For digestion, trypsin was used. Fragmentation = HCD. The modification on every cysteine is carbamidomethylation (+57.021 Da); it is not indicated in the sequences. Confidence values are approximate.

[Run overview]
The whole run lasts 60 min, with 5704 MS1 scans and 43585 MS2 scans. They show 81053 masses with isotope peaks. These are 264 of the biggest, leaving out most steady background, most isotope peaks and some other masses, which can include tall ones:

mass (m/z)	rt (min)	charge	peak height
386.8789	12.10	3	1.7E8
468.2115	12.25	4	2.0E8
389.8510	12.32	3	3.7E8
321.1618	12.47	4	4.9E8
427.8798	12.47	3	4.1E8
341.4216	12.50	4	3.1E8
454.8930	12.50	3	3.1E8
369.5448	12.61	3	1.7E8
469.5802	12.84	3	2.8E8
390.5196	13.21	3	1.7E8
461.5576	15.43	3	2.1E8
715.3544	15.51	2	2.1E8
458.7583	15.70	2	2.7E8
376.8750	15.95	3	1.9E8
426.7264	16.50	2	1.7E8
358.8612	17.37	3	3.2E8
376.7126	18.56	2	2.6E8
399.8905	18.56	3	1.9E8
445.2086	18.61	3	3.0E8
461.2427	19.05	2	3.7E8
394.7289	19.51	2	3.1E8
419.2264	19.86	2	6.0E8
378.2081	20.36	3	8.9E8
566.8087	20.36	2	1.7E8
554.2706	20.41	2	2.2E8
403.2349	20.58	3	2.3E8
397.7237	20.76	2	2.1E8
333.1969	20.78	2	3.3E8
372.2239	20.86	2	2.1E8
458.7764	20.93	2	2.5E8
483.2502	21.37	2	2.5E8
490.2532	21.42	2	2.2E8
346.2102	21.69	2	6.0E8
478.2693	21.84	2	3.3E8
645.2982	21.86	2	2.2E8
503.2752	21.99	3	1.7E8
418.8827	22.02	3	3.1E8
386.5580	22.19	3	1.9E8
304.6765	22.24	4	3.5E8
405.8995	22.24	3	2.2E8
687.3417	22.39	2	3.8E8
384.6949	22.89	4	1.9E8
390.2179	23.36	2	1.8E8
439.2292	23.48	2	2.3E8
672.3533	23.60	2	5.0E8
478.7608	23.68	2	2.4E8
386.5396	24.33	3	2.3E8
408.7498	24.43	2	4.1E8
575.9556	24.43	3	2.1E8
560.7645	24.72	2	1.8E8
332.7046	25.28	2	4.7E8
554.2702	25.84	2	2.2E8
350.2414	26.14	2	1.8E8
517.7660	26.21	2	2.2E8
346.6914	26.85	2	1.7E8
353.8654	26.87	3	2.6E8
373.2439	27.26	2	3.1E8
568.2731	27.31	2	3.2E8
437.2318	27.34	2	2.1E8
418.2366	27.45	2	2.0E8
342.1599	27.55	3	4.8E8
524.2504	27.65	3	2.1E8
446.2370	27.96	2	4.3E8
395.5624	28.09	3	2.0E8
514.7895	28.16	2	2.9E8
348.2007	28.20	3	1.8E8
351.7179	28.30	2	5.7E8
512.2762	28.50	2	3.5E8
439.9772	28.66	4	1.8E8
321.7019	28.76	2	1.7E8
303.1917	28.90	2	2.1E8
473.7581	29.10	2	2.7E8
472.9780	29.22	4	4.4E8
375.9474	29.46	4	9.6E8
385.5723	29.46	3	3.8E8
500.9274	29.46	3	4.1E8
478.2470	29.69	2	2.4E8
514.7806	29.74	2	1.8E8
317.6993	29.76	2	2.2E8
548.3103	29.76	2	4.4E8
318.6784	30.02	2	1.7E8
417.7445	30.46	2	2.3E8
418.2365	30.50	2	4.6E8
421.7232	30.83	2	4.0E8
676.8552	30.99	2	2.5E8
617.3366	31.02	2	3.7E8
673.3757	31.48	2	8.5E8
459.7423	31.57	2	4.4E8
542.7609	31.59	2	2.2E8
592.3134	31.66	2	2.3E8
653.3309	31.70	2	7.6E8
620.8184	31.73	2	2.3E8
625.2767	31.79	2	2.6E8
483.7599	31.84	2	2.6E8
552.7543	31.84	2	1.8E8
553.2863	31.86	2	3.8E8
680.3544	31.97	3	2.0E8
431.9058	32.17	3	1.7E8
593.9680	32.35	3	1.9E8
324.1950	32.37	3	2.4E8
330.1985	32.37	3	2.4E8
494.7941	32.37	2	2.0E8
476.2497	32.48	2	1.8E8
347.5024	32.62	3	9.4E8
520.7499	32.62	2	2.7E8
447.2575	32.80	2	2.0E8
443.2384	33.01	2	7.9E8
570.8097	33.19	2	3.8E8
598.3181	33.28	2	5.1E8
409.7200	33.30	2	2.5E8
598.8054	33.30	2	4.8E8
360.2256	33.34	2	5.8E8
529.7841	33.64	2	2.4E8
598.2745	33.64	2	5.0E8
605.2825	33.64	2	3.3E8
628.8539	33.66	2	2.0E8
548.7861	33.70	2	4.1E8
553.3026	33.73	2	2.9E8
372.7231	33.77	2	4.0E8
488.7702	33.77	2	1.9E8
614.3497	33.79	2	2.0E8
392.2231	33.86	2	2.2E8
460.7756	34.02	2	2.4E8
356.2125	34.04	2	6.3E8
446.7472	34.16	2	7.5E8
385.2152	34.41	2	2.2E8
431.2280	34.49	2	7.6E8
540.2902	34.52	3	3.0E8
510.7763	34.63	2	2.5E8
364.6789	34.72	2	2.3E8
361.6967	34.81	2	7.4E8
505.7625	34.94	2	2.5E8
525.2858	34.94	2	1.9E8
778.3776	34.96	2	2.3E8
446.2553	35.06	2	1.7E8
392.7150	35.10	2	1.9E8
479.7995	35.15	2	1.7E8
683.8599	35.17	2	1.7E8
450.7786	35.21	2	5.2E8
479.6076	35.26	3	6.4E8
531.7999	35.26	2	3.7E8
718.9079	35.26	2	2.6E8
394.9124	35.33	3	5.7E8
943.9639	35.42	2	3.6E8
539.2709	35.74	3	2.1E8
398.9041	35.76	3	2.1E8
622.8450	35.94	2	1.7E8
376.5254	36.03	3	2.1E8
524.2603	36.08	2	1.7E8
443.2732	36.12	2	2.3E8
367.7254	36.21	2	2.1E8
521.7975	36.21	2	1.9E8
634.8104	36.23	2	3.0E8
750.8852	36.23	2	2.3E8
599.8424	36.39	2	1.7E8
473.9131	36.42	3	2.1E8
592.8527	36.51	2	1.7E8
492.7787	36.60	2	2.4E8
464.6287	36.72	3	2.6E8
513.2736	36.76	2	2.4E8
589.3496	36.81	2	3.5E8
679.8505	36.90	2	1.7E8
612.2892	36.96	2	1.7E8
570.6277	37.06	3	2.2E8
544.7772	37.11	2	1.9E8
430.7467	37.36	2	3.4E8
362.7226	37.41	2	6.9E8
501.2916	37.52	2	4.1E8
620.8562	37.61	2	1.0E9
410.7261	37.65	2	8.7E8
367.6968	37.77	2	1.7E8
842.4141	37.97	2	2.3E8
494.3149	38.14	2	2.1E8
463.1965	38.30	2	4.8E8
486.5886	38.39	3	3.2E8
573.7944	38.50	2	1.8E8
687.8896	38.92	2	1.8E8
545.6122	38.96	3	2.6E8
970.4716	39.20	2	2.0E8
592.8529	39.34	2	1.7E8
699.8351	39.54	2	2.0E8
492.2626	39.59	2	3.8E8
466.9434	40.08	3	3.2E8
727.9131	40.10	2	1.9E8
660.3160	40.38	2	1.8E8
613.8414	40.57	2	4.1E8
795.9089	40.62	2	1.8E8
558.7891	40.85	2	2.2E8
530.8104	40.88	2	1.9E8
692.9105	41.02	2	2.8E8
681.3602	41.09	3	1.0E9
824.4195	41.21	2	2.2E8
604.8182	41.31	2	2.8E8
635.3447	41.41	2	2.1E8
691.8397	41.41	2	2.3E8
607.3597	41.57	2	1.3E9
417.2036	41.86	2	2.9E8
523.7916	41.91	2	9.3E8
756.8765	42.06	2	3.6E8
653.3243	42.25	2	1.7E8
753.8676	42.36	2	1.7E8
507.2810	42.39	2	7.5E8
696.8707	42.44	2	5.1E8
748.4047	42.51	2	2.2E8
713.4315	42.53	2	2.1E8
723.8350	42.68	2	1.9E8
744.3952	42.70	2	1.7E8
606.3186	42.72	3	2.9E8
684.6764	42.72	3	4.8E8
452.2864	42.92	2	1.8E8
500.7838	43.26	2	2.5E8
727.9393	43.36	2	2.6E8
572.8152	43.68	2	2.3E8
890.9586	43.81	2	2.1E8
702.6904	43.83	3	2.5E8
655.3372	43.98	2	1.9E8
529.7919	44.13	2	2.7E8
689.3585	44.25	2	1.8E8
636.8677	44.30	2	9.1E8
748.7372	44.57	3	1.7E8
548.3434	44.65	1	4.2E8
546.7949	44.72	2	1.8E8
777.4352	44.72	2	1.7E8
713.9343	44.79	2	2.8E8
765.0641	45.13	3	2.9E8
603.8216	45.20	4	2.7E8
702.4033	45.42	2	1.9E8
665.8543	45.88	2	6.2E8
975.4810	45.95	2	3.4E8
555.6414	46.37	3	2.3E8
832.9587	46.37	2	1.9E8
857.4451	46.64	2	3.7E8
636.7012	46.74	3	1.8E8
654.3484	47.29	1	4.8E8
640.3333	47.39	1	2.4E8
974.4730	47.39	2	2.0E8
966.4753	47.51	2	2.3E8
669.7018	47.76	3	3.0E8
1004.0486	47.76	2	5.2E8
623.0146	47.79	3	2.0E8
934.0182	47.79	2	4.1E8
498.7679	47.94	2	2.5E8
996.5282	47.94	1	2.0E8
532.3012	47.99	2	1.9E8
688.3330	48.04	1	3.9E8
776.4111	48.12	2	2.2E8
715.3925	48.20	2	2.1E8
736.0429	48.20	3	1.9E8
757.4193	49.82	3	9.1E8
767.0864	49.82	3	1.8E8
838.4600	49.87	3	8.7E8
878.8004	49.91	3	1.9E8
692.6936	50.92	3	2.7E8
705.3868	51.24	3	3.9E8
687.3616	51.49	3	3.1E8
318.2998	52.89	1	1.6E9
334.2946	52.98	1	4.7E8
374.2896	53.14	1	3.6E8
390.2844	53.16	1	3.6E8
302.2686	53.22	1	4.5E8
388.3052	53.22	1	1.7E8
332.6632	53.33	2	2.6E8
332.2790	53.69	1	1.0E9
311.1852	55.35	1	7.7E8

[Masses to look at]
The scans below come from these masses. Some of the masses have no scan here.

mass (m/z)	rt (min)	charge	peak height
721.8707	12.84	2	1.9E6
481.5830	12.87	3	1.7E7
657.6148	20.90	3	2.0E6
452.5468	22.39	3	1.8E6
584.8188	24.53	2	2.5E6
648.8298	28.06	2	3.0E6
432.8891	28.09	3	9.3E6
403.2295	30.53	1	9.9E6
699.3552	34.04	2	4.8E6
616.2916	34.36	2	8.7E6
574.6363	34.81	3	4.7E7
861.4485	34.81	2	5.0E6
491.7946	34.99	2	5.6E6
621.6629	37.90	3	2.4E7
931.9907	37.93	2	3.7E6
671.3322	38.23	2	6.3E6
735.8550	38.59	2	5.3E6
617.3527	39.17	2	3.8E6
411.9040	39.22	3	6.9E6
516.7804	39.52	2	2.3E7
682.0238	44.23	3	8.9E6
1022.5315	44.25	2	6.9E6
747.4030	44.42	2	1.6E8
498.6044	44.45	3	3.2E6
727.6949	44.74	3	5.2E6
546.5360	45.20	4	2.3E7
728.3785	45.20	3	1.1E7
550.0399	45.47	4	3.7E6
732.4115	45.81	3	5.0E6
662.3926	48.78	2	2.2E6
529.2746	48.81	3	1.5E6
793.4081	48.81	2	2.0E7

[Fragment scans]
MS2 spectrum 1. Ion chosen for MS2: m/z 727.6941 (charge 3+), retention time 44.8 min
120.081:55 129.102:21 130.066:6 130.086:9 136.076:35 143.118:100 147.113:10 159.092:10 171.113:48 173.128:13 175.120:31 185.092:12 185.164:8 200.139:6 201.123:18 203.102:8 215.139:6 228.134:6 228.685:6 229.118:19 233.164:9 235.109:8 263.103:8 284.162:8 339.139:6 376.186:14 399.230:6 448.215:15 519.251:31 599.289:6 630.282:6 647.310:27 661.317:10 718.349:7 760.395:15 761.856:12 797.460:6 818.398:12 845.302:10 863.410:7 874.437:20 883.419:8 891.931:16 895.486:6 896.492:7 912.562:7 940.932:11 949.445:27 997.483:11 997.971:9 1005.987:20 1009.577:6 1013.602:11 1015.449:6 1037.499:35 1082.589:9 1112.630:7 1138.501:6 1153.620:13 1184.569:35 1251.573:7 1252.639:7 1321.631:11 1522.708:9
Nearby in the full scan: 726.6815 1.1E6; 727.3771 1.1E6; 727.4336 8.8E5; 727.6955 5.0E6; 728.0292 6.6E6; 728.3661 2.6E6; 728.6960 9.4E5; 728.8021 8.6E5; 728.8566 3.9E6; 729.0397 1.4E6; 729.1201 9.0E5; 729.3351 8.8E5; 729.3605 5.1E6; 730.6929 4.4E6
Assignments: [(143.12, "a_2"), (120.08, "immonium F"), (171.11, "b_2"), (1037.50, "y_9"), (136.08, "immonium Y"), (1184.57, "y_10"), (175.12, "y_1"), (519.25, "y_5"), (949.45, "y_16^2"), (647.31, "y_6"), (1005.99, "y_17^2"), (874.44, "y_8"), (229.12, "ID internal"), (201.12, "LS internal"), (891.93, "y_15^2"), (448.22, "y_4"), (760.40, "y_7"), (376.19, "IDF internal"), (173.13, "LS-CO internal"), (761.86, "y_13^2"), (818.40, "y_14^2"), (997.48, "y_17-NH3^2"), (1321.63, "y_11"), (940.93, "y_16-NH3^2"), (661.32, "y_11^2"), (1522.71, "y_13"), (263.10, "DF internal"), (235.11, "DF-CO internal"), (883.42, "y_15-NH3^2"), (228.13, "NL internal"), (339.14, "SNH internal"), (200.14, "NL-CO internal"), (630.28, "y_6-NH3")]
Peptide: AVIDFLSNHFYNLQASADR
P(correct): 99%

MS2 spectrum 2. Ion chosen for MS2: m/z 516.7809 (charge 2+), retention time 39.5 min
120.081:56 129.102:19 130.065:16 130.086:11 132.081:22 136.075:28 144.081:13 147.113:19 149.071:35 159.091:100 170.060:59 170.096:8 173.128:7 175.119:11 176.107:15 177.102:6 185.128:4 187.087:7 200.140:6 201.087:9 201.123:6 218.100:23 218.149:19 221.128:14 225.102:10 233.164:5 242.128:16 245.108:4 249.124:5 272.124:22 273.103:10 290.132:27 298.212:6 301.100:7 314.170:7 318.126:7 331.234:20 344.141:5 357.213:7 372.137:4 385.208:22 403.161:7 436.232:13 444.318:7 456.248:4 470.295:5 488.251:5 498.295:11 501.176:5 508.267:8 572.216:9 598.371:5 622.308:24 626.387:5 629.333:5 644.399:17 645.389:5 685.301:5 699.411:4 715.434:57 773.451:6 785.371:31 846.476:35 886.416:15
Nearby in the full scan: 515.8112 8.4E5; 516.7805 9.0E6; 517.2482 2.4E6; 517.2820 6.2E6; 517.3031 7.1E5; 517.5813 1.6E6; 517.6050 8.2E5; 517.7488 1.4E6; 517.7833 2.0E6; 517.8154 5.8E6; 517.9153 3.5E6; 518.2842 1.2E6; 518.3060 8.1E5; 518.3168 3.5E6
Assignments: [(159.09, "immonium W"), (715.43, "y_7"), (846.48, "y_8"), (290.13, "a_2"), (385.21, "AEAL internal"), (272.12, "AEA internal"), (331.23, "y_3"), (129.10, "y_1-H2O"), (147.11, "y_1"), (218.15, "y_2"), (644.40, "y_6"), (130.09, "y_1-NH3"), (508.27, "precursor-NH3^2"), (403.16, "MAEA internal"), (444.32, "y_4"), (314.17, "EAL internal"), (318.13, "b_2"), (201.12, "y_2-NH3"), (298.21, "ALL internal"), (200.14, "y_2-H2O"), (626.39, "y_6-H2O")]
Peptide: WMAEALLAK
P(correct): 99%

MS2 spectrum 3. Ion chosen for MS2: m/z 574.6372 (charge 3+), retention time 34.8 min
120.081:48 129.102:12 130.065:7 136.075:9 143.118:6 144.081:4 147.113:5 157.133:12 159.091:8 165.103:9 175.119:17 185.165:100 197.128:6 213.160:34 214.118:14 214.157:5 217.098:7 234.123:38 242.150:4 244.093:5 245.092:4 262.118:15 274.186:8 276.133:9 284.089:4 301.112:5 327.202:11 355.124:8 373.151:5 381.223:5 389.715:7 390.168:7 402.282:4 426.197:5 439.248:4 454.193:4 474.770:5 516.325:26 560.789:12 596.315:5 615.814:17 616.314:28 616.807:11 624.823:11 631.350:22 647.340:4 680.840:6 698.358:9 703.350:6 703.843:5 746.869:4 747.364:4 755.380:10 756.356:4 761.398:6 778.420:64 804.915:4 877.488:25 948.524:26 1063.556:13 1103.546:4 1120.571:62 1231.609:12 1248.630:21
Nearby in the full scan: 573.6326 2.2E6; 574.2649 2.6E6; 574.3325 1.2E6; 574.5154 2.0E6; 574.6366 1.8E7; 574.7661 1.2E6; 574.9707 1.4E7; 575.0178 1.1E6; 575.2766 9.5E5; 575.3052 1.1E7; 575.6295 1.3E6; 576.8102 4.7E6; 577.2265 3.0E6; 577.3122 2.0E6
Assignments: [(185.17, "a_2"), (778.42, "y_6"), (1120.57, "y_10"), (120.08, "immonium F"), (234.12, "NF-CO internal"), (213.16, "b_2"), (616.31, "y_11-NH3^2"), (948.52, "y_8"), (516.33, "y_4"), (877.49, "y_7"), (631.35, "y_5"), (1248.63, "y_11"), (175.12, "y_1"), (615.81, "y_11-H2O^2"), (262.12, "NF internal"), (214.12, "VN internal"), (1063.56, "y_9"), (560.79, "y_10^2"), (1231.61, "y_11-NH3"), (327.20, "b_3"), (624.82, "y_11^2"), (755.38, "y_13^2"), (276.13, "FQ internal"), (698.36, "y_12^2"), (274.19, "y_2"), (389.72, "y_6^2"), (761.40, "y_6-NH3"), (474.77, "y_8^2"), (244.09, "GDA internal"), (301.11, "QGD internal"), (747.36, "y_13-NH3^2+i"), (1103.55, "y_10-NH3"), (439.25, "y_7^2"), (756.36, "b_7-H2O"), (746.87, "y_13-NH3^2"), (804.92, "y_14^2"), (402.28, "y_3")]
Peptide: IVNFQGDAVFDNKVR
P(correct): 99%

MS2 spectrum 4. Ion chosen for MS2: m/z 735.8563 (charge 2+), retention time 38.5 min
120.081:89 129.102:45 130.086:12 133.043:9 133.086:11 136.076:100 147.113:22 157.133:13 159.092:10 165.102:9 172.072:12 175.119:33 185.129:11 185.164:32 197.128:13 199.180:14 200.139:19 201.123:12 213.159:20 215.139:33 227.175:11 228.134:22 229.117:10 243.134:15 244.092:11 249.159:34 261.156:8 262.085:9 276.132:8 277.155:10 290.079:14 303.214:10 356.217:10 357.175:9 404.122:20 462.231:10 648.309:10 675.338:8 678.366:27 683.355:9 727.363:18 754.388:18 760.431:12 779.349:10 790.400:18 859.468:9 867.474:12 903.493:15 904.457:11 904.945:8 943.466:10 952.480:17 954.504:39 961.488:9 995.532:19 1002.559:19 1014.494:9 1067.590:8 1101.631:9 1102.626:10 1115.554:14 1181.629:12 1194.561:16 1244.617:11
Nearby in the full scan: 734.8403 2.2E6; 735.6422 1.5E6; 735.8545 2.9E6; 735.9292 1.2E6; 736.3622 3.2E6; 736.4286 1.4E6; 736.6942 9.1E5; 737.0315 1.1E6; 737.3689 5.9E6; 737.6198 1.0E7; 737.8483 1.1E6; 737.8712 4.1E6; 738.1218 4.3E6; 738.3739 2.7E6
Assignments: [(136.08, "immonium Y"), (120.08, "immonium F"), (954.50, "y_8"), (175.12, "y_1"), (404.12, "b_3"), (754.39, "y_6"), (290.08, "b_2"), (1181.63, "y_10"), (867.47, "y_7"), (262.09, "a_2"), (683.36, "y_5"), (133.04, "a_1"), (357.18, "ENI internal"), (1067.59, "y_9")]
Peptide: CENISIAYTFPR
P(correct): 95%

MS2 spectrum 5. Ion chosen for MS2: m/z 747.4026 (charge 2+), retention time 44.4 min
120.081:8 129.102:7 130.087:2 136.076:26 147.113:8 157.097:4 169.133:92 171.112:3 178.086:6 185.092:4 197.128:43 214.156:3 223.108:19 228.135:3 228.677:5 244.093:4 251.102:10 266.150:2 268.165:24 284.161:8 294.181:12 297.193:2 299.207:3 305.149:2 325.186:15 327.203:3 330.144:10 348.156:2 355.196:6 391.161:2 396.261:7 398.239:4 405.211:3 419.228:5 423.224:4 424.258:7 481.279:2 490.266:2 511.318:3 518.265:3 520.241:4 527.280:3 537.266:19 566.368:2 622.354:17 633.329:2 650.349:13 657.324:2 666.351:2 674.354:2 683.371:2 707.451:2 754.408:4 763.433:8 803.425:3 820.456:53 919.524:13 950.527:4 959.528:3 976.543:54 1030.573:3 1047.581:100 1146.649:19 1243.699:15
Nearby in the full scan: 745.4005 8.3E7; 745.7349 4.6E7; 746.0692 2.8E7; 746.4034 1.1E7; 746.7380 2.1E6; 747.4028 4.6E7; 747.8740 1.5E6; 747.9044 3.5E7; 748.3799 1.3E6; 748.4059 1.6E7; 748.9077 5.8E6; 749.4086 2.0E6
Assignments: [(1047.58, "y_10"), (169.13, "PV-CO internal"), (976.54, "y_9"), (820.46, "y_7"), (197.13, "PV internal"), (136.08, "immonium Y"), (268.17, "PVA internal"), (537.27, "y_4"), (223.11, "a_2"), (1146.65, "y_11"), (622.35, "y_12^2"), (1243.70, "y_12"), (325.19, "PVAG internal"), (650.35, "y_5"), (919.52, "y_8"), (294.18, "y_2"), (330.14, "b_3-H2O"), (251.10, "b_2"), (147.11, "y_1"), (284.16, "SPV internal"), (763.43, "y_6"), (120.08, "immonium F"), (424.26, "PVAGV internal"), (129.10, "y_1-H2O"), (355.20, "SPVA internal"), (185.09, "SP internal"), (423.22, "y_3"), (520.24, "y_4-NH3"), (398.24, "GLLN internal"), (244.09, "NE internal"), (157.10, "GV internal"), (327.20, "VAGV internal"), (518.27, "b_5"), (405.21, "y_3-H2O"), (228.14, "LN internal"), (171.11, "VA internal"), (803.43, "y_7-NH3"), (633.33, "y_5-NH3"), (348.16, "b_3"), (674.35, "b_7"), (130.09, "y_1-NH3"), (481.28, "PVAGVG internal"), (266.15, "SPV-H2O internal"), (490.27, "a_5"), (391.16, "NEF internal")]
Peptide: YSPVAGVGLLNEFK
P(correct): 99%

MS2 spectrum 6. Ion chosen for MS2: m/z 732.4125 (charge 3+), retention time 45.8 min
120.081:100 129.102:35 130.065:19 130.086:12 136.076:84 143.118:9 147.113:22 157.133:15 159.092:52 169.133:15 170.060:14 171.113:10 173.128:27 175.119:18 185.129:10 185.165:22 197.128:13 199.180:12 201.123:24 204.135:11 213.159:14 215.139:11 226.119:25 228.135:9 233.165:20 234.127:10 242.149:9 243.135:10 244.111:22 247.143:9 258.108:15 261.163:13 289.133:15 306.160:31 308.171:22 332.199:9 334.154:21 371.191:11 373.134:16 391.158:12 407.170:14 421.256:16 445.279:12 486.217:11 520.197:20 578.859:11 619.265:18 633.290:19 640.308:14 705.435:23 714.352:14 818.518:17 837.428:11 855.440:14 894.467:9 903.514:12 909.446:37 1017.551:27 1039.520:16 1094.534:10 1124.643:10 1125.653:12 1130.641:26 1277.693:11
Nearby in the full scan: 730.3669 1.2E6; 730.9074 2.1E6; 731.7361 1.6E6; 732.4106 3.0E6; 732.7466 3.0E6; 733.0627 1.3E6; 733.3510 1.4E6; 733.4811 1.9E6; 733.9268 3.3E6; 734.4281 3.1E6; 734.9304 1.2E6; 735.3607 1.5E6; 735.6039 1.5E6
Assignments: [(120.08, "immonium F"), (136.08, "immonium Y"), (129.10, "y_1-H2O"), (705.44, "y_6"), (308.17, "b_3"), (147.11, "y_1"), (818.52, "y_7"), (1039.52, "b_10"), (421.26, "b_4"), (855.44, "b_8"), (445.28, "y_4"), (130.09, "y_1-NH3"), (204.14, "y_2"), (578.86, "y_10^2"), (837.43, "b_8-H2O"), (171.11, "b_2"), (332.20, "y_3"), (143.12, "a_2")]
Peptide: GLHLPSYSPSPQLIFIIQGK
P(correct): 99%

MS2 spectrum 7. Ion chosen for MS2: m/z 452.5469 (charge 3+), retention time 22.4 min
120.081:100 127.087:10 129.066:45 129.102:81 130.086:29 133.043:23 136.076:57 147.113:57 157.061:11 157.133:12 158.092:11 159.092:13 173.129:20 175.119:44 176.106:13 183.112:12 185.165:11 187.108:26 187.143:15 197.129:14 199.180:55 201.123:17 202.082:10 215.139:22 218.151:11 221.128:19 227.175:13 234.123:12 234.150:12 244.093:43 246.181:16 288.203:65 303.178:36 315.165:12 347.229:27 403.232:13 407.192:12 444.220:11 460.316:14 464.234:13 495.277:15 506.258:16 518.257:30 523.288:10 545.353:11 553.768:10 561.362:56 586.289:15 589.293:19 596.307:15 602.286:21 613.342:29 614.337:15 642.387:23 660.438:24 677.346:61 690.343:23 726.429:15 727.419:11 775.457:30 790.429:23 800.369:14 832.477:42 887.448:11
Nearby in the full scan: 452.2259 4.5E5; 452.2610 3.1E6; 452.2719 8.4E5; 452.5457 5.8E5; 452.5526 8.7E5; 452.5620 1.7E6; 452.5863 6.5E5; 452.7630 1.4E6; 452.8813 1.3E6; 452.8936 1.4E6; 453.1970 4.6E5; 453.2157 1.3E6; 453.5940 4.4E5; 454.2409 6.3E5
Assignments: [(288.20, "y_2"), (136.08, "immonium Y"), (175.12, "y_1"), (518.26, "y_4"), (133.04, "immonium C(cam)"), (690.34, "y_6"), (589.29, "y_5"), (506.26, "b_4"), (403.23, "y_3"), (407.19, "b_3"), (158.09, "y_1-NH3")]
Peptide: KYDVCTADDLR
P(correct): 99%

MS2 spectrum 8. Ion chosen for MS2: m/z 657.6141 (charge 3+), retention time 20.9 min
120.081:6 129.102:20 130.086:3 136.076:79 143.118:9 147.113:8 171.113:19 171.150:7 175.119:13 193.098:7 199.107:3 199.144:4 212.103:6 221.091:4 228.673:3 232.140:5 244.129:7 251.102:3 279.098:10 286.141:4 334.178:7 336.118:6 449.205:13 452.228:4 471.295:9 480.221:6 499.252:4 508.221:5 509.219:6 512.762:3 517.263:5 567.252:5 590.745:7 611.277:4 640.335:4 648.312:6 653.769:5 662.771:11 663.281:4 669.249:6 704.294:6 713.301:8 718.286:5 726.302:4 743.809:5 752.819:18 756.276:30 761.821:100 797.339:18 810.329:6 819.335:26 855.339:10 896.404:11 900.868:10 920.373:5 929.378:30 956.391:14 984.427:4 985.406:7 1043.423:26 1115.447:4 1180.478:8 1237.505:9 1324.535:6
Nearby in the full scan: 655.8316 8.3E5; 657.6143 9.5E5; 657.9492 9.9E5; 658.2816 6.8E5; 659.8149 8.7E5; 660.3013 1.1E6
Assignments: [(761.82, "y_14^2"), (136.08, "immonium Y"), (929.38, "y_17^2"), (756.28, "y_6"), (819.34, "y_15^2"), (1043.42, "y_9"), (171.11, "b_2"), (752.82, "y_14-H2O^2"), (956.39, "y_8"), (175.12, "y_1"), (449.21, "b_4"), (662.77, "y_12^2"), (900.87, "y_16^2"), (855.34, "y_7"), (279.10, "YD internal"), (1237.51, "y_11"), (143.12, "a_2"), (713.30, "y_13^2"), (1180.48, "y_10"), (334.18, "b_3"), (590.75, "y_10^2"), (193.10, "GY-CO internal"), (336.12, "GYD internal"), (704.29, "y_13-H2O^2"), (1324.54, "y_12"), (509.22, "y_4"), (669.25, "y_5"), (810.33, "y_15-H2O^2"), (480.22, "PTSGH internal"), (653.77, "y_12-H2O^2"), (920.37, "y_17-H2O^2"), (567.25, "PTSGHS internal"), (221.09, "GY internal"), (286.14, "PTS internal"), (199.11, "PT internal"), (251.10, "YD-CO internal")]
Peptide: LGYDPTSGHSTVSCSSCR
P(correct): 99%

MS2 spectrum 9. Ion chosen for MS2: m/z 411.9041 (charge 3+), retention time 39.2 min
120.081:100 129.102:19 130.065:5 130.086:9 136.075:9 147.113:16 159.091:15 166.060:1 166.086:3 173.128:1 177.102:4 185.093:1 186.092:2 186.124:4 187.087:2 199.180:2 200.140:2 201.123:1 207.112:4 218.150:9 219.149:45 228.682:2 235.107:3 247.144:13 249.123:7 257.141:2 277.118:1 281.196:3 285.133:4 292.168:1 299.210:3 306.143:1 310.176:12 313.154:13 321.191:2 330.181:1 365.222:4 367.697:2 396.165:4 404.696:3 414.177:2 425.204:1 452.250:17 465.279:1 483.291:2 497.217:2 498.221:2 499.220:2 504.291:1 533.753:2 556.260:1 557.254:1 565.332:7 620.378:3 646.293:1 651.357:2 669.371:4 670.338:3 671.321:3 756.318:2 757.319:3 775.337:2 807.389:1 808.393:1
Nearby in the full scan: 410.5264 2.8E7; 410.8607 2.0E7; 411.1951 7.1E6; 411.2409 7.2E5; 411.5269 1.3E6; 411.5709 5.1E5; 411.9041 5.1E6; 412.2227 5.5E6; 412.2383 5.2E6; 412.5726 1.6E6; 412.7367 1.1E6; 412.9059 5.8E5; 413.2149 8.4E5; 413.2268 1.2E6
Assignments: [(120.08, "immonium F"), (129.10, "y_1-H2O"), (452.25, "y_4"), (147.11, "y_1"), (159.09, "immonium W"), (218.15, "y_2"), (130.09, "y_1-NH3"), (565.33, "y_5"), (207.11, "SF-CO internal"), (669.37, "b_6"), (365.22, "y_3"), (186.12, "b_2"), (281.20, "b_3-H2O"), (235.11, "SF internal"), (299.21, "b_3"), (483.29, "b_5"), (651.36, "b_6-H2O"), (200.14, "y_2-H2O"), (367.70, "y_6-NH3^2"), (306.14, "SFA internal"), (185.09, "PS internal"), (465.28, "b_5-H2O"), (201.12, "y_2-NH3")]
Peptide: GKLPSWISFAK
P(correct): 99%

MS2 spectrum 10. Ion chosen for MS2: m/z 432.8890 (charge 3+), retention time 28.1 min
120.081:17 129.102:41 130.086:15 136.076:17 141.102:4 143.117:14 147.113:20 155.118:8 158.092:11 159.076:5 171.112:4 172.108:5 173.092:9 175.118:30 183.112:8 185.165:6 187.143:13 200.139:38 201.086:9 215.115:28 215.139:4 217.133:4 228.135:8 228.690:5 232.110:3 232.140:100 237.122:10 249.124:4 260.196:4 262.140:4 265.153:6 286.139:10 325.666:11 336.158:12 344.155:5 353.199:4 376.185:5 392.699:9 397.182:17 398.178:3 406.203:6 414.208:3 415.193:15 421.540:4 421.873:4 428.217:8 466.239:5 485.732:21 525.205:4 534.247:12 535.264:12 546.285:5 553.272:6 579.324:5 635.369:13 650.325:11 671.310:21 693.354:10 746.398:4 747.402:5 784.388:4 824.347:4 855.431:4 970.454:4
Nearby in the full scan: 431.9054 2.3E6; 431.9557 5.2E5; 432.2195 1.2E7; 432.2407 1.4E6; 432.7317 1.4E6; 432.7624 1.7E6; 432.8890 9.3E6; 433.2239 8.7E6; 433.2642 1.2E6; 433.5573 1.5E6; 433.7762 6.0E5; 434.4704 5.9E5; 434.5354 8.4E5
Assignments: [(129.10, "y_1-H2O"), (200.14, "a_2"), (671.31, "y_6"), (485.73, "y_9^2"), (147.11, "y_1"), (130.09, "y_1-NH3"), (534.25, "y_5"), (336.16, "y_6^2"), (535.26, "y_10^2"), (286.14, "VDA internal"), (392.70, "y_7^2"), (428.22, "y_8^2"), (228.14, "b_2"), (970.45, "y_9"), (784.39, "y_7"), (262.14, "y_2"), (855.43, "y_8")]
Peptide: NLVDAIHNSADK
P(correct): 99%

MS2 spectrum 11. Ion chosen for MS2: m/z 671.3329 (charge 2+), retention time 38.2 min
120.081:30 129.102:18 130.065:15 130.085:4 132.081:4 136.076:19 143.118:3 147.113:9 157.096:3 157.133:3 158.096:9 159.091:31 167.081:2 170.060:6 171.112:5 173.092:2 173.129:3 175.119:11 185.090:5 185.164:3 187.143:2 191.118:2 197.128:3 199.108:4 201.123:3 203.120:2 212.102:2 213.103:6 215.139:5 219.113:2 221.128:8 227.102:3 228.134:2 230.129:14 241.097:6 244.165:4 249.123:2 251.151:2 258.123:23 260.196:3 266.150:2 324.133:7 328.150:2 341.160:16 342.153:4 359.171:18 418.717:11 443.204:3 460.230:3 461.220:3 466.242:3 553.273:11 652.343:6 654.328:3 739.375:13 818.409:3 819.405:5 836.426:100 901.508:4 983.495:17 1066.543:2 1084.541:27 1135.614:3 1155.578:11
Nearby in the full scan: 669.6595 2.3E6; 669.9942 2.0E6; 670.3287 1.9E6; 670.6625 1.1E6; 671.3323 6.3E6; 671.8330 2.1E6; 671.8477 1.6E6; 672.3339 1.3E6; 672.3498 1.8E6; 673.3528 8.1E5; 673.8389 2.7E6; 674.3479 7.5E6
Assignments: [(836.43, "y_8"), (159.09, "immonium W"), (120.08, "immonium F"), (1084.54, "y_10"), (258.12, "b_2"), (136.08, "immonium Y"), (359.17, "b_3"), (983.50, "y_9"), (341.16, "b_3-H2O"), (230.13, "a_2"), (739.38, "y_7"), (175.12, "y_1"), (1155.58, "y_11"), (418.72, "y_8^2"), (553.27, "y_5"), (221.13, "TF-CO internal"), (652.34, "y_6"), (819.41, "y_8-NH3"), (185.09, "PS internal"), (157.10, "PS-CO internal"), (818.41, "y_8-H2O"), (466.24, "y_4"), (249.12, "TF internal"), (167.08, "PS-H2O internal"), (173.09, "AT internal")]
Peptide: WATFPSVSGAYR
P(correct): 99%

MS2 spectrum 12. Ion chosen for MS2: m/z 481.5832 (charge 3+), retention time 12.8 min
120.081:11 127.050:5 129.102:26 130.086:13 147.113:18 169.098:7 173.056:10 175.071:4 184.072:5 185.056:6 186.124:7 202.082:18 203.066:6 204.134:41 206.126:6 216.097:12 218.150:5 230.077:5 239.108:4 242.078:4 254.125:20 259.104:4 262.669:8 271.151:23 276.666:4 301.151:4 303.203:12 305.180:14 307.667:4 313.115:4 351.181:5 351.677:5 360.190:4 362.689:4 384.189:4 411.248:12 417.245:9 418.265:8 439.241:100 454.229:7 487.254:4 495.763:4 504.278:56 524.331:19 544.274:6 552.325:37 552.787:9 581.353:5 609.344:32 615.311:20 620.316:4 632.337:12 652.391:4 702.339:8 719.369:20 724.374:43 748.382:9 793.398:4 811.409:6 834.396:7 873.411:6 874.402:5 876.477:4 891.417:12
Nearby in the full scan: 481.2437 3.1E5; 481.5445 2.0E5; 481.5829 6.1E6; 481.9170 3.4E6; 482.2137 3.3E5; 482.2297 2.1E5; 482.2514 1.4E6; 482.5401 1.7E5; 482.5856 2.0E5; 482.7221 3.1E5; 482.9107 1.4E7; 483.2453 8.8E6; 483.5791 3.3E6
Assignments: [(439.24, "b_4"), (504.28, "y_5"), (724.37, "b_7"), (204.13, "y_2"), (552.33, "b_5"), (609.34, "b_6"), (129.10, "y_1-H2O"), (271.15, "b_2"), (254.13, "b_2-NH3"), (615.31, "y_6-NH3"), (719.37, "y_7"), (524.33, "a_5"), (147.11, "y_1"), (202.08, "SN internal"), (305.18, "b_6^2"), (130.09, "y_1-NH3"), (632.34, "y_6"), (303.20, "y_3"), (411.25, "a_4"), (216.10, "SQ internal"), (891.42, "y_9"), (173.06, "GD internal"), (417.25, "y_4"), (702.34, "y_7-NH3"), (186.12, "y_2-H2O"), (834.40, "y_8"), (454.23, "PALGD internal"), (169.10, "PA internal"), (873.41, "y_9-H2O"), (185.06, "DS-H2O internal"), (203.07, "DS internal"), (811.41, "b_8"), (351.68, "y_7-NH3^2"), (184.07, "SN-H2O internal"), (351.18, "b_3-NH3"), (581.35, "a_6"), (793.40, "b_8-H2O"), (307.67, "y_6-H2O^2"), (360.19, "y_7^2"), (276.67, "b_5^2"), (301.15, "SNV internal"), (362.69, "b_7^2"), (175.07, "DS-CO internal"), (487.25, "y_5-NH3")]
Peptide: NRPALGDSQSNVGK
P(correct): 99%

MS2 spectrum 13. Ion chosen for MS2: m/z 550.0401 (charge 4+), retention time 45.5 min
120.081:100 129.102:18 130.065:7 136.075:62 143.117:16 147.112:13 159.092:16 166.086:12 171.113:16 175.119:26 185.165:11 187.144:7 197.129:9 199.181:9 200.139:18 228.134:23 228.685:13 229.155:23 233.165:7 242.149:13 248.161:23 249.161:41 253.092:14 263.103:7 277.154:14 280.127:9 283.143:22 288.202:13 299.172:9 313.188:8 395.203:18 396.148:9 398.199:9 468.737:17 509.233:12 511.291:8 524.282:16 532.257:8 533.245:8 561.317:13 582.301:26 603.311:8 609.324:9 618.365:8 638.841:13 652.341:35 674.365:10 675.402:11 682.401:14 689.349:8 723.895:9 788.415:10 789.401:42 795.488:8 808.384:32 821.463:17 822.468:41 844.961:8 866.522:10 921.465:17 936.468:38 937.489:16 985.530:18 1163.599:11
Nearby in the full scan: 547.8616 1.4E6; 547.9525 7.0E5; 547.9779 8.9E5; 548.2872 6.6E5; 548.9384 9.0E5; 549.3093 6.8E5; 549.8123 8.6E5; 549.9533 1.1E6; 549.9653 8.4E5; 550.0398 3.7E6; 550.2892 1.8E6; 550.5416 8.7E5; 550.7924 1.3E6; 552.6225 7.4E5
Assignments: nothing assigned
Peptide: no confident match

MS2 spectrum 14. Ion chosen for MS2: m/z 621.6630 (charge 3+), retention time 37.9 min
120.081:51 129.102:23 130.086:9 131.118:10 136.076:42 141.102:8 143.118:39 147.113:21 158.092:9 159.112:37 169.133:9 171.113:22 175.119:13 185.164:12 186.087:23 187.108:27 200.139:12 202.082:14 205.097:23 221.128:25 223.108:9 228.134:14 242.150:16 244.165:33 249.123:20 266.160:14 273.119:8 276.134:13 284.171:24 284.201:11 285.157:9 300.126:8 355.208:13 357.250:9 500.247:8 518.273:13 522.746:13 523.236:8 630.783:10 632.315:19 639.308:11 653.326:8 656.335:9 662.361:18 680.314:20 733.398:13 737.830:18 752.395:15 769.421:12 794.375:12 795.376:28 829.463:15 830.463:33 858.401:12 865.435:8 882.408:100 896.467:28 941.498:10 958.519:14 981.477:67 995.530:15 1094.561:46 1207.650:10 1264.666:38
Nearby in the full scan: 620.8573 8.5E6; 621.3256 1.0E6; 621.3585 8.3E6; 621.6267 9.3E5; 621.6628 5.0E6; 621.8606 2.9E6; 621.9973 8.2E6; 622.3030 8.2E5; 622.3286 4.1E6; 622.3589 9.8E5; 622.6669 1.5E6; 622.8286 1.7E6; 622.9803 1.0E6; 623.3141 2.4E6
Assignments: [(882.41, "y_7"), (981.48, "y_8"), (1094.56, "y_9"), (136.08, "immonium Y"), (143.12, "LG-CO internal"), (1264.67, "y_11"), (159.11, "a_2"), (795.38, "y_6"), (187.11, "b_2"), (284.17, "y_2"), (129.10, "y_1-H2O"), (186.09, "NA internal"), (171.11, "LG internal"), (147.11, "y_1"), (632.32, "y_5"), (752.40, "b_8-NH3"), (266.16, "y_2-H2O"), (202.08, "SN internal"), (228.13, "NL internal"), (355.21, "y_3"), (518.27, "y_4"), (200.14, "NL-CO internal"), (769.42, "b_8"), (639.31, "b_7-NH3"), (1207.65, "y_10"), (656.34, "b_7"), (285.16, "NLG internal"), (158.09, "NA-CO internal"), (130.09, "y_1-NH3"), (273.12, "SNA internal")]
Peptide: VSNANLGLLVSYNYAHK
P(correct): 99%

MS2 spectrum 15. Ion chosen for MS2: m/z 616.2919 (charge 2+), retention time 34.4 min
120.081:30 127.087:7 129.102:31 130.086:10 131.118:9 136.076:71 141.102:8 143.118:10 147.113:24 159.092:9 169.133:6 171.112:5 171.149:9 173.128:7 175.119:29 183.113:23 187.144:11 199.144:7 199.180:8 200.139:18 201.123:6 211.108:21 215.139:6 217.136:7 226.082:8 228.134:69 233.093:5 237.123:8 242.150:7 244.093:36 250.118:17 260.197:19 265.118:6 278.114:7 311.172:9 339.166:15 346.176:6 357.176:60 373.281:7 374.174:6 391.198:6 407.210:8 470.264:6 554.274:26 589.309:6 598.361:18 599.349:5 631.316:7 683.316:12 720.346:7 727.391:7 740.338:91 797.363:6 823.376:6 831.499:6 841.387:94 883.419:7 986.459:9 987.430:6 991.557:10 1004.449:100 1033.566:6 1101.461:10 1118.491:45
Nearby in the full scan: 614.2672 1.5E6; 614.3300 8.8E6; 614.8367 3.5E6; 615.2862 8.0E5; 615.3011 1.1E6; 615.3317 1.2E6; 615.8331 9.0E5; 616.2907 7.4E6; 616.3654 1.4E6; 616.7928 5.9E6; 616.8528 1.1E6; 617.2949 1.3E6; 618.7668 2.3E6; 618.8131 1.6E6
Assignments: [(1004.45, "y_8"), (841.39, "y_7"), (740.34, "y_6"), (136.08, "immonium Y"), (228.13, "b_2"), (1118.49, "y_9"), (120.08, "immonium F"), (175.12, "y_1"), (554.27, "y_4"), (211.11, "b_2-NH3"), (200.14, "a_2"), (250.12, "NY-CO internal"), (683.32, "y_5"), (1101.46, "y_9-NH3"), (407.21, "y_3"), (237.12, "YT-CO internal"), (278.11, "NY internal"), (987.43, "y_8-NH3"), (374.17, "b_3-NH3"), (391.20, "b_3"), (823.38, "y_7-H2O"), (265.12, "YT internal"), (233.09, "TM internal")]
Peptide: INYTGEFTMR
P(correct): 99%

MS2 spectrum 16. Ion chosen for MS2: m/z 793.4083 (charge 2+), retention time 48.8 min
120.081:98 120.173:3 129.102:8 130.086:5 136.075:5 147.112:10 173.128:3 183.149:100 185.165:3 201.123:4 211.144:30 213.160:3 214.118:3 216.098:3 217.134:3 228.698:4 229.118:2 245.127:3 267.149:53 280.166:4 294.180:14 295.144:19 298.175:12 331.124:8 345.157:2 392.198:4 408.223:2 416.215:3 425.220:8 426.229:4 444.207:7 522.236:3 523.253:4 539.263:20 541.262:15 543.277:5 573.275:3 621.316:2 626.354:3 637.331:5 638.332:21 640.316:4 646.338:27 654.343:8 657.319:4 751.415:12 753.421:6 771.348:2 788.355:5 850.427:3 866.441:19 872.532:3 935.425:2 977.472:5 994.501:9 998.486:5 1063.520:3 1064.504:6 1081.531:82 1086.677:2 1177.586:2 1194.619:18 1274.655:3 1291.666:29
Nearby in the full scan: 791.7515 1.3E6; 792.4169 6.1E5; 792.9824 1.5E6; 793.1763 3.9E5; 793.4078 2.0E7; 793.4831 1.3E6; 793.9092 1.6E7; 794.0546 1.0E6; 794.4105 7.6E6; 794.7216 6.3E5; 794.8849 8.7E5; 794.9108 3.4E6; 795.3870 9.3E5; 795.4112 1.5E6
Assignments: [(183.15, "PI-CO internal"), (120.08, "immonium F"), (1081.53, "y_9"), (267.15, "a_2"), (211.14, "PI internal"), (1291.67, "y_11"), (646.34, "y_11^2"), (638.33, "y_5"), (539.26, "y_4"), (295.14, "b_2"), (866.44, "y_7"), (1194.62, "y_10"), (541.26, "PISQD internal"), (294.18, "y_2"), (298.18, "PIS internal"), (751.42, "y_6"), (147.11, "y_1"), (994.50, "y_8"), (331.12, "SQD internal"), (129.10, "y_1-H2O"), (425.22, "y_3"), (654.34, "PISQDI internal"), (444.21, "ISQD internal"), (1064.50, "y_9-NH3"), (977.47, "y_8-NH3"), (637.33, "y_11-H2O^2"), (130.09, "y_1-NH3"), (392.20, "b_3"), (201.12, "IS internal"), (280.17, "PIS-H2O internal"), (522.24, "y_4-NH3"), (173.13, "IS-CO internal"), (213.16, "IV internal"), (214.12, "VN internal"), (217.13, "FP-CO internal"), (185.17, "IV-CO internal"), (216.10, "SQ internal"), (245.13, "FP internal"), (1063.52, "y_9-H2O"), (345.16, "VNM internal"), (229.12, "DI internal"), (1177.59, "y_10-NH3")]
Peptide: FFPISQDIVNMFK
P(correct): 99%

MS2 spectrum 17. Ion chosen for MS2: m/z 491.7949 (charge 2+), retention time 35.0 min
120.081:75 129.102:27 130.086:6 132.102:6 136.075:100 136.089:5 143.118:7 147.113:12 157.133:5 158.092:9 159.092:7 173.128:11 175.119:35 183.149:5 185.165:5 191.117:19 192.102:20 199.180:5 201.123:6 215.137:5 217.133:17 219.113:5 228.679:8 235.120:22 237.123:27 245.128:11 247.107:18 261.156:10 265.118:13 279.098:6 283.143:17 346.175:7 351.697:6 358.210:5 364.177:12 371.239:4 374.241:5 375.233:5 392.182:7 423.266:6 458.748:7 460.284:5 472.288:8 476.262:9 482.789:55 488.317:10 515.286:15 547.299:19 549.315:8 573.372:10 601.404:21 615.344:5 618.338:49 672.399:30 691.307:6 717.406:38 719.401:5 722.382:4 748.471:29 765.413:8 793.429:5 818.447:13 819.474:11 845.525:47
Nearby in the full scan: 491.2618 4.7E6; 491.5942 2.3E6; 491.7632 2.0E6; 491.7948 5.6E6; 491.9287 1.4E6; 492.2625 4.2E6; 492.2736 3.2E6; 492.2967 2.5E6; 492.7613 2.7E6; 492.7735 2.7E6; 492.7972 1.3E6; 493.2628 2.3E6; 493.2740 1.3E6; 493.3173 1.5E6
Assignments: [(120.08, "immonium F"), (482.79, "precursor-H2O^2"), (845.53, "y_7"), (175.12, "y_1"), (748.47, "y_6"), (235.12, "b_2"), (601.40, "y_5"), (364.18, "b_3-H2O"), (488.32, "y_4"), (158.09, "y_1-NH3"), (423.27, "y_7^2"), (375.23, "y_3"), (358.21, "y_3-NH3"), (374.24, "FIL internal")]
Peptide: HPFILSIR
P(correct): 99%

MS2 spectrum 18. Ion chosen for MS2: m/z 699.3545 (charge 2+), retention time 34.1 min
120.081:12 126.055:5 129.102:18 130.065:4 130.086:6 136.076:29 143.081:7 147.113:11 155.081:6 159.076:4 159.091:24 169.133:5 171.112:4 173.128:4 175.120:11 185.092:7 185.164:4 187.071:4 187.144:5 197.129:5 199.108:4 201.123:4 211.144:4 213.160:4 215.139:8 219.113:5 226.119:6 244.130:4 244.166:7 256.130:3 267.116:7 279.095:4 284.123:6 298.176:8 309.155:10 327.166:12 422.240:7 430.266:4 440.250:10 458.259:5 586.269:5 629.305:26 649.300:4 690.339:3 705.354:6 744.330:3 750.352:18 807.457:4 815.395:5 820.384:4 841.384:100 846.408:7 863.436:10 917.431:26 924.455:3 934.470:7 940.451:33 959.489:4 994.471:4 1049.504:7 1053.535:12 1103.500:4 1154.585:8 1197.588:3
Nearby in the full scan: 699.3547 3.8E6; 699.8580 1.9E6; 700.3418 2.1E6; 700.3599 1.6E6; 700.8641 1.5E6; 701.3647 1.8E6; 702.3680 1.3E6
Assignments: [(841.38, "y_7"), (940.45, "y_8"), (136.08, "immonium Y"), (629.31, "y_5"), (1053.54, "y_9"), (327.17, "b_4-H2O"), (175.12, "y_1"), (440.25, "b_5-H2O"), (215.14, "TL internal"), (1154.59, "y_10"), (143.08, "b_2"), (284.12, "PDA internal"), (226.12, "b_3-H2O"), (197.13, "VP internal"), (187.14, "TL-CO internal"), (458.26, "b_5"), (169.13, "VP-CO internal"), (244.13, "b_3"), (430.27, "a_5"), (185.16, "LV-CO internal"), (187.07, "DA internal"), (213.16, "LV internal"), (159.08, "DA-CO internal"), (744.33, "y_6")]
Peptide: AATTLVPDAYGYR
P(correct): 99%

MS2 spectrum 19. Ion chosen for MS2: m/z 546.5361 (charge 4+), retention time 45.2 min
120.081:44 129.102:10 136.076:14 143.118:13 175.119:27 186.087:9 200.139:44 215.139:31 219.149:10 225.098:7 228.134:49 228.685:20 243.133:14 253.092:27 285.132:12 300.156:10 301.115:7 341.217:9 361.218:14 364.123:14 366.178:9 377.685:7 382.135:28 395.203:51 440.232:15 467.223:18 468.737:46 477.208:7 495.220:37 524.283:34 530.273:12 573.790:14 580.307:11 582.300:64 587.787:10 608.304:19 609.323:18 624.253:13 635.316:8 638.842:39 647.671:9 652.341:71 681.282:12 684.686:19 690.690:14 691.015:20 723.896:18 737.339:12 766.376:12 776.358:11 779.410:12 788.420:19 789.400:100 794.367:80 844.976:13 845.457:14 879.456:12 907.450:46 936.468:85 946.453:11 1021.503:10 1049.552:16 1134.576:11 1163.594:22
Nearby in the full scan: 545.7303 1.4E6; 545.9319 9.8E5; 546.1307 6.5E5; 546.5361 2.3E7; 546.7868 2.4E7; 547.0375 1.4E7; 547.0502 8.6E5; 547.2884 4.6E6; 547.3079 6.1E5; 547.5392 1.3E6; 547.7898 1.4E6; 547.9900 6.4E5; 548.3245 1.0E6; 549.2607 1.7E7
Assignments: [(789.40, "y_6"), (936.47, "y_7"), (794.37, "b_7"), (652.34, "y_5"), (582.30, "y_9^2"), (395.20, "y_6^2"), (228.13, "IN internal"), (907.45, "b_8"), (468.74, "y_7^2"), (200.14, "IN-CO internal"), (120.08, "immonium F"), (638.84, "y_10^2"), (495.22, "b_4"), (524.28, "y_4"), (215.14, "a_2"), (382.14, "EDH internal"), (253.09, "DH internal"), (175.12, "y_1"), (1163.59, "y_9"), (788.42, "y_13^2"), (608.30, "b_5"), (609.32, "y_15^3"), (723.90, "y_12^2"), (467.22, "a_4"), (1049.55, "y_8"), (136.08, "immonium Y"), (690.69, "y_17^3"), (361.22, "y_3"), (573.79, "y_9-NH3^2"), (243.13, "b_2"), (364.12, "EDH-H2O internal"), (766.38, "a_7"), (879.46, "a_8"), (737.34, "b_6"), (779.41, "y_13-H2O^2"), (285.13, "FH internal"), (776.36, "b_7-H2O"), (580.31, "a_5"), (1134.58, "b_10"), (300.16, "LEG internal"), (366.18, "DHL internal"), (647.67, "y_16^3"), (341.22, "IIN internal"), (635.32, "y_5-NH3"), (225.10, "DH-CO internal"), (477.21, "b_4-H2O")]
Peptide: LEDHLEGIINIFHQYSVR
P(correct): 99%

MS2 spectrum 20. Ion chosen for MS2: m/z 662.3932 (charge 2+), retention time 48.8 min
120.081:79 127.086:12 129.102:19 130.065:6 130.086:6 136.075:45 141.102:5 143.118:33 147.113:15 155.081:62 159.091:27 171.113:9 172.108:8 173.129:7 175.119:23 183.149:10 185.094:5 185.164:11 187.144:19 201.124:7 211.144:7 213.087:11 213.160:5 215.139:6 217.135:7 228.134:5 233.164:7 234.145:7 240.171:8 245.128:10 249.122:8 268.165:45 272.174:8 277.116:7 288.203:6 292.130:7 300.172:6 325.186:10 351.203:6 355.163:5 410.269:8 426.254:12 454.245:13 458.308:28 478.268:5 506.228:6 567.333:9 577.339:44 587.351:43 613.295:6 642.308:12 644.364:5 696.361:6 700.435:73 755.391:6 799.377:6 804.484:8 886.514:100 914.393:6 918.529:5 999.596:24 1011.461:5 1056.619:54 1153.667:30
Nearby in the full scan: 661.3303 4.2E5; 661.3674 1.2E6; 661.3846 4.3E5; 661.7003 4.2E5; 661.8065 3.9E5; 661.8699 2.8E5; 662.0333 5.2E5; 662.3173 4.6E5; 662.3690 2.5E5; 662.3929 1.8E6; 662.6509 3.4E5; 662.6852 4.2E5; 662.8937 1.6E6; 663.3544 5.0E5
Assignments: [(886.51, "y_7"), (700.44, "y_6"), (155.08, "PG internal"), (1056.62, "y_9"), (268.17, "b_3"), (577.34, "y_10^2"), (587.35, "y_5"), (143.12, "a_2"), (1153.67, "y_10"), (458.31, "y_4"), (159.09, "immonium W"), (999.60, "y_8"), (175.12, "y_1"), (454.25, "PGLW internal"), (127.09, "PG-CO internal"), (325.19, "b_4"), (183.15, "LP-CO internal"), (171.11, "b_2"), (272.17, "LW-CO internal"), (240.17, "a_3"), (211.14, "LP internal"), (300.17, "LW internal"), (288.20, "y_2")]
Peptide: GLPGLWLEGILR
P(correct): 99%

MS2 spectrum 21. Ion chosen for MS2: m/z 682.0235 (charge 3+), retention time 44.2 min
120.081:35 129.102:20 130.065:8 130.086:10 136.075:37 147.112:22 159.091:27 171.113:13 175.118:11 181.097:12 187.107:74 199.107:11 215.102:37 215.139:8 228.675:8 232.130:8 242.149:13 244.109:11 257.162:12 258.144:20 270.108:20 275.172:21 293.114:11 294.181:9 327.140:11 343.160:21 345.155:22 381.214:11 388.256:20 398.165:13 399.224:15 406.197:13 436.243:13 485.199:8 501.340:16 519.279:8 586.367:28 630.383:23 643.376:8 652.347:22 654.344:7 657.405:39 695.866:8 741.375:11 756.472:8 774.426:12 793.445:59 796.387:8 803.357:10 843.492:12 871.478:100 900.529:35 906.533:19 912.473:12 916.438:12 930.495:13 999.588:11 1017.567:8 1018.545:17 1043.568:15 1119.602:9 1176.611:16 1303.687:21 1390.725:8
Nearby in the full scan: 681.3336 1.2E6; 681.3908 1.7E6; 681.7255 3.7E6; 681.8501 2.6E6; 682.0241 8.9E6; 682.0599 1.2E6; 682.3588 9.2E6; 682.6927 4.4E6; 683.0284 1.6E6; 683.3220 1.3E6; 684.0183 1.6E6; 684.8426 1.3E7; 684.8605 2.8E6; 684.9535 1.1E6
Assignments: [(187.11, "a_2"), (793.45, "y_6"), (215.10, "b_2"), (136.08, "immonium Y"), (630.38, "y_5"), (147.11, "y_1"), (652.35, "y_11^2"), (1303.69, "y_11"), (343.16, "b_3"), (275.17, "y_2"), (258.14, "y_2-NH3"), (129.10, "y_1-H2O"), (270.11, "PGD internal"), (388.26, "y_3"), (906.53, "y_7"), (501.34, "y_4"), (399.22, "PTLS internal"), (398.17, "PGDQ internal"), (406.20, "LYE internal"), (257.16, "y_2-H2O"), (741.38, "b_7"), (130.09, "y_1-NH3"), (1017.57, "y_8-NH3"), (695.87, "y_12^2"), (519.28, "LYEI internal"), (1390.73, "y_12"), (654.34, "b_6")]
Peptide: DVQPTLSPGDQLYEIIQK
P(correct): 99%

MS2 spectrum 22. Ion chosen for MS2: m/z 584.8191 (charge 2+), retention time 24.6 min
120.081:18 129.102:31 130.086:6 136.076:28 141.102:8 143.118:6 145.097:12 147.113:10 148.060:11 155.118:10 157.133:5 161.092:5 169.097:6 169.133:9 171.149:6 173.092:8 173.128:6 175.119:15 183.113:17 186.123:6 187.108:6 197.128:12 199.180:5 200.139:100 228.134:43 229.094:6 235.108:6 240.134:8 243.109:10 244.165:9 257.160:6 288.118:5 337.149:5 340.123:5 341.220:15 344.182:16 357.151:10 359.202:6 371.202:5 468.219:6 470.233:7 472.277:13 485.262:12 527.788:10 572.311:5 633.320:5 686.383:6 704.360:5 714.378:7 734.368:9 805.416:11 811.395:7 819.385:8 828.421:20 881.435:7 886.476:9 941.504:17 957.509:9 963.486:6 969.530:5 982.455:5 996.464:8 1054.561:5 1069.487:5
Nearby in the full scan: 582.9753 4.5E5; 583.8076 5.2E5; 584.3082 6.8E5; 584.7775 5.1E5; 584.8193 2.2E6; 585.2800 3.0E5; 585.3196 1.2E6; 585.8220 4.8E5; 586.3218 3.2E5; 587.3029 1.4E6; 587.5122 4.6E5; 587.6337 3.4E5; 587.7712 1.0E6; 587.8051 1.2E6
Assignments: [(200.14, "a_2"), (228.13, "b_2"), (828.42, "y_7"), (941.50, "y_8"), (344.18, "y_3"), (341.22, "b_3"), (472.28, "y_4"), (148.06, "y_1"), (357.15, "NNQ internal"), (714.38, "y_6"), (811.40, "y_7-NH3"), (470.23, "LNNQ internal"), (371.20, "NQK internal")]
Peptide: NLLNNQKPVE
P(correct): 99%

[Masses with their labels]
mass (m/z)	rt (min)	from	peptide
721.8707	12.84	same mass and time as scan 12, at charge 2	NRPALGDSQSNVGK
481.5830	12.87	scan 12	NRPALGDSQSNVGK
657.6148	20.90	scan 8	LGYDPTSGHSTVSCSSCR
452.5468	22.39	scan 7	KYDVCTADDLR
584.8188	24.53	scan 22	NLLNNQKPVE
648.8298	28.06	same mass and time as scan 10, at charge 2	NLVDAIHNSADK
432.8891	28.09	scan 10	NLVDAIHNSADK
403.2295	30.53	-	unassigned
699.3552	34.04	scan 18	AATTLVPDAYGYR
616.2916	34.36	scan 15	INYTGEFTMR
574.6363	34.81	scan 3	IVNFQGDAVFDNKVR
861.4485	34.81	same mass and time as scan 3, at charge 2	IVNFQGDAVFDNKVR
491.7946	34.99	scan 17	HPFILSIR
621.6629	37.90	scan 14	VSNANLGLLVSYNYAHK
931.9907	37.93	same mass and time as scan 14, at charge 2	VSNANLGLLVSYNYAHK
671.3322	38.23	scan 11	WATFPSVSGAYR
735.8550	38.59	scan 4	CENISIAYTFPR
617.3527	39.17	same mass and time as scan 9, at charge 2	GKLPSWISFAK
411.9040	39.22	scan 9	GKLPSWISFAK
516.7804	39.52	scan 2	WMAEALLAK
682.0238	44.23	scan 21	DVQPTLSPGDQLYEIIQK
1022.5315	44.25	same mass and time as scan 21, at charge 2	DVQPTLSPGDQLYEIIQK
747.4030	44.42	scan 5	YSPVAGVGLLNEFK
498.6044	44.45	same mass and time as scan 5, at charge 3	YSPVAGVGLLNEFK
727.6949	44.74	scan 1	AVIDFLSNHFYNLQASADR
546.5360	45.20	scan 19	LEDHLEGIINIFHQYSVR
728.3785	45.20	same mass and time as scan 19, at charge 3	LEDHLEGIINIFHQYSVR
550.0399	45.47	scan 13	unassigned
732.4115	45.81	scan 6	GLHLPSYSPSPQLIFIIQGK
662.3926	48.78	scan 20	GLPGLWLEGILR
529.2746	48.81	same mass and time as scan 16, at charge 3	FFPISQDIVNMFK
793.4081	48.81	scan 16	FFPISQDIVNMFK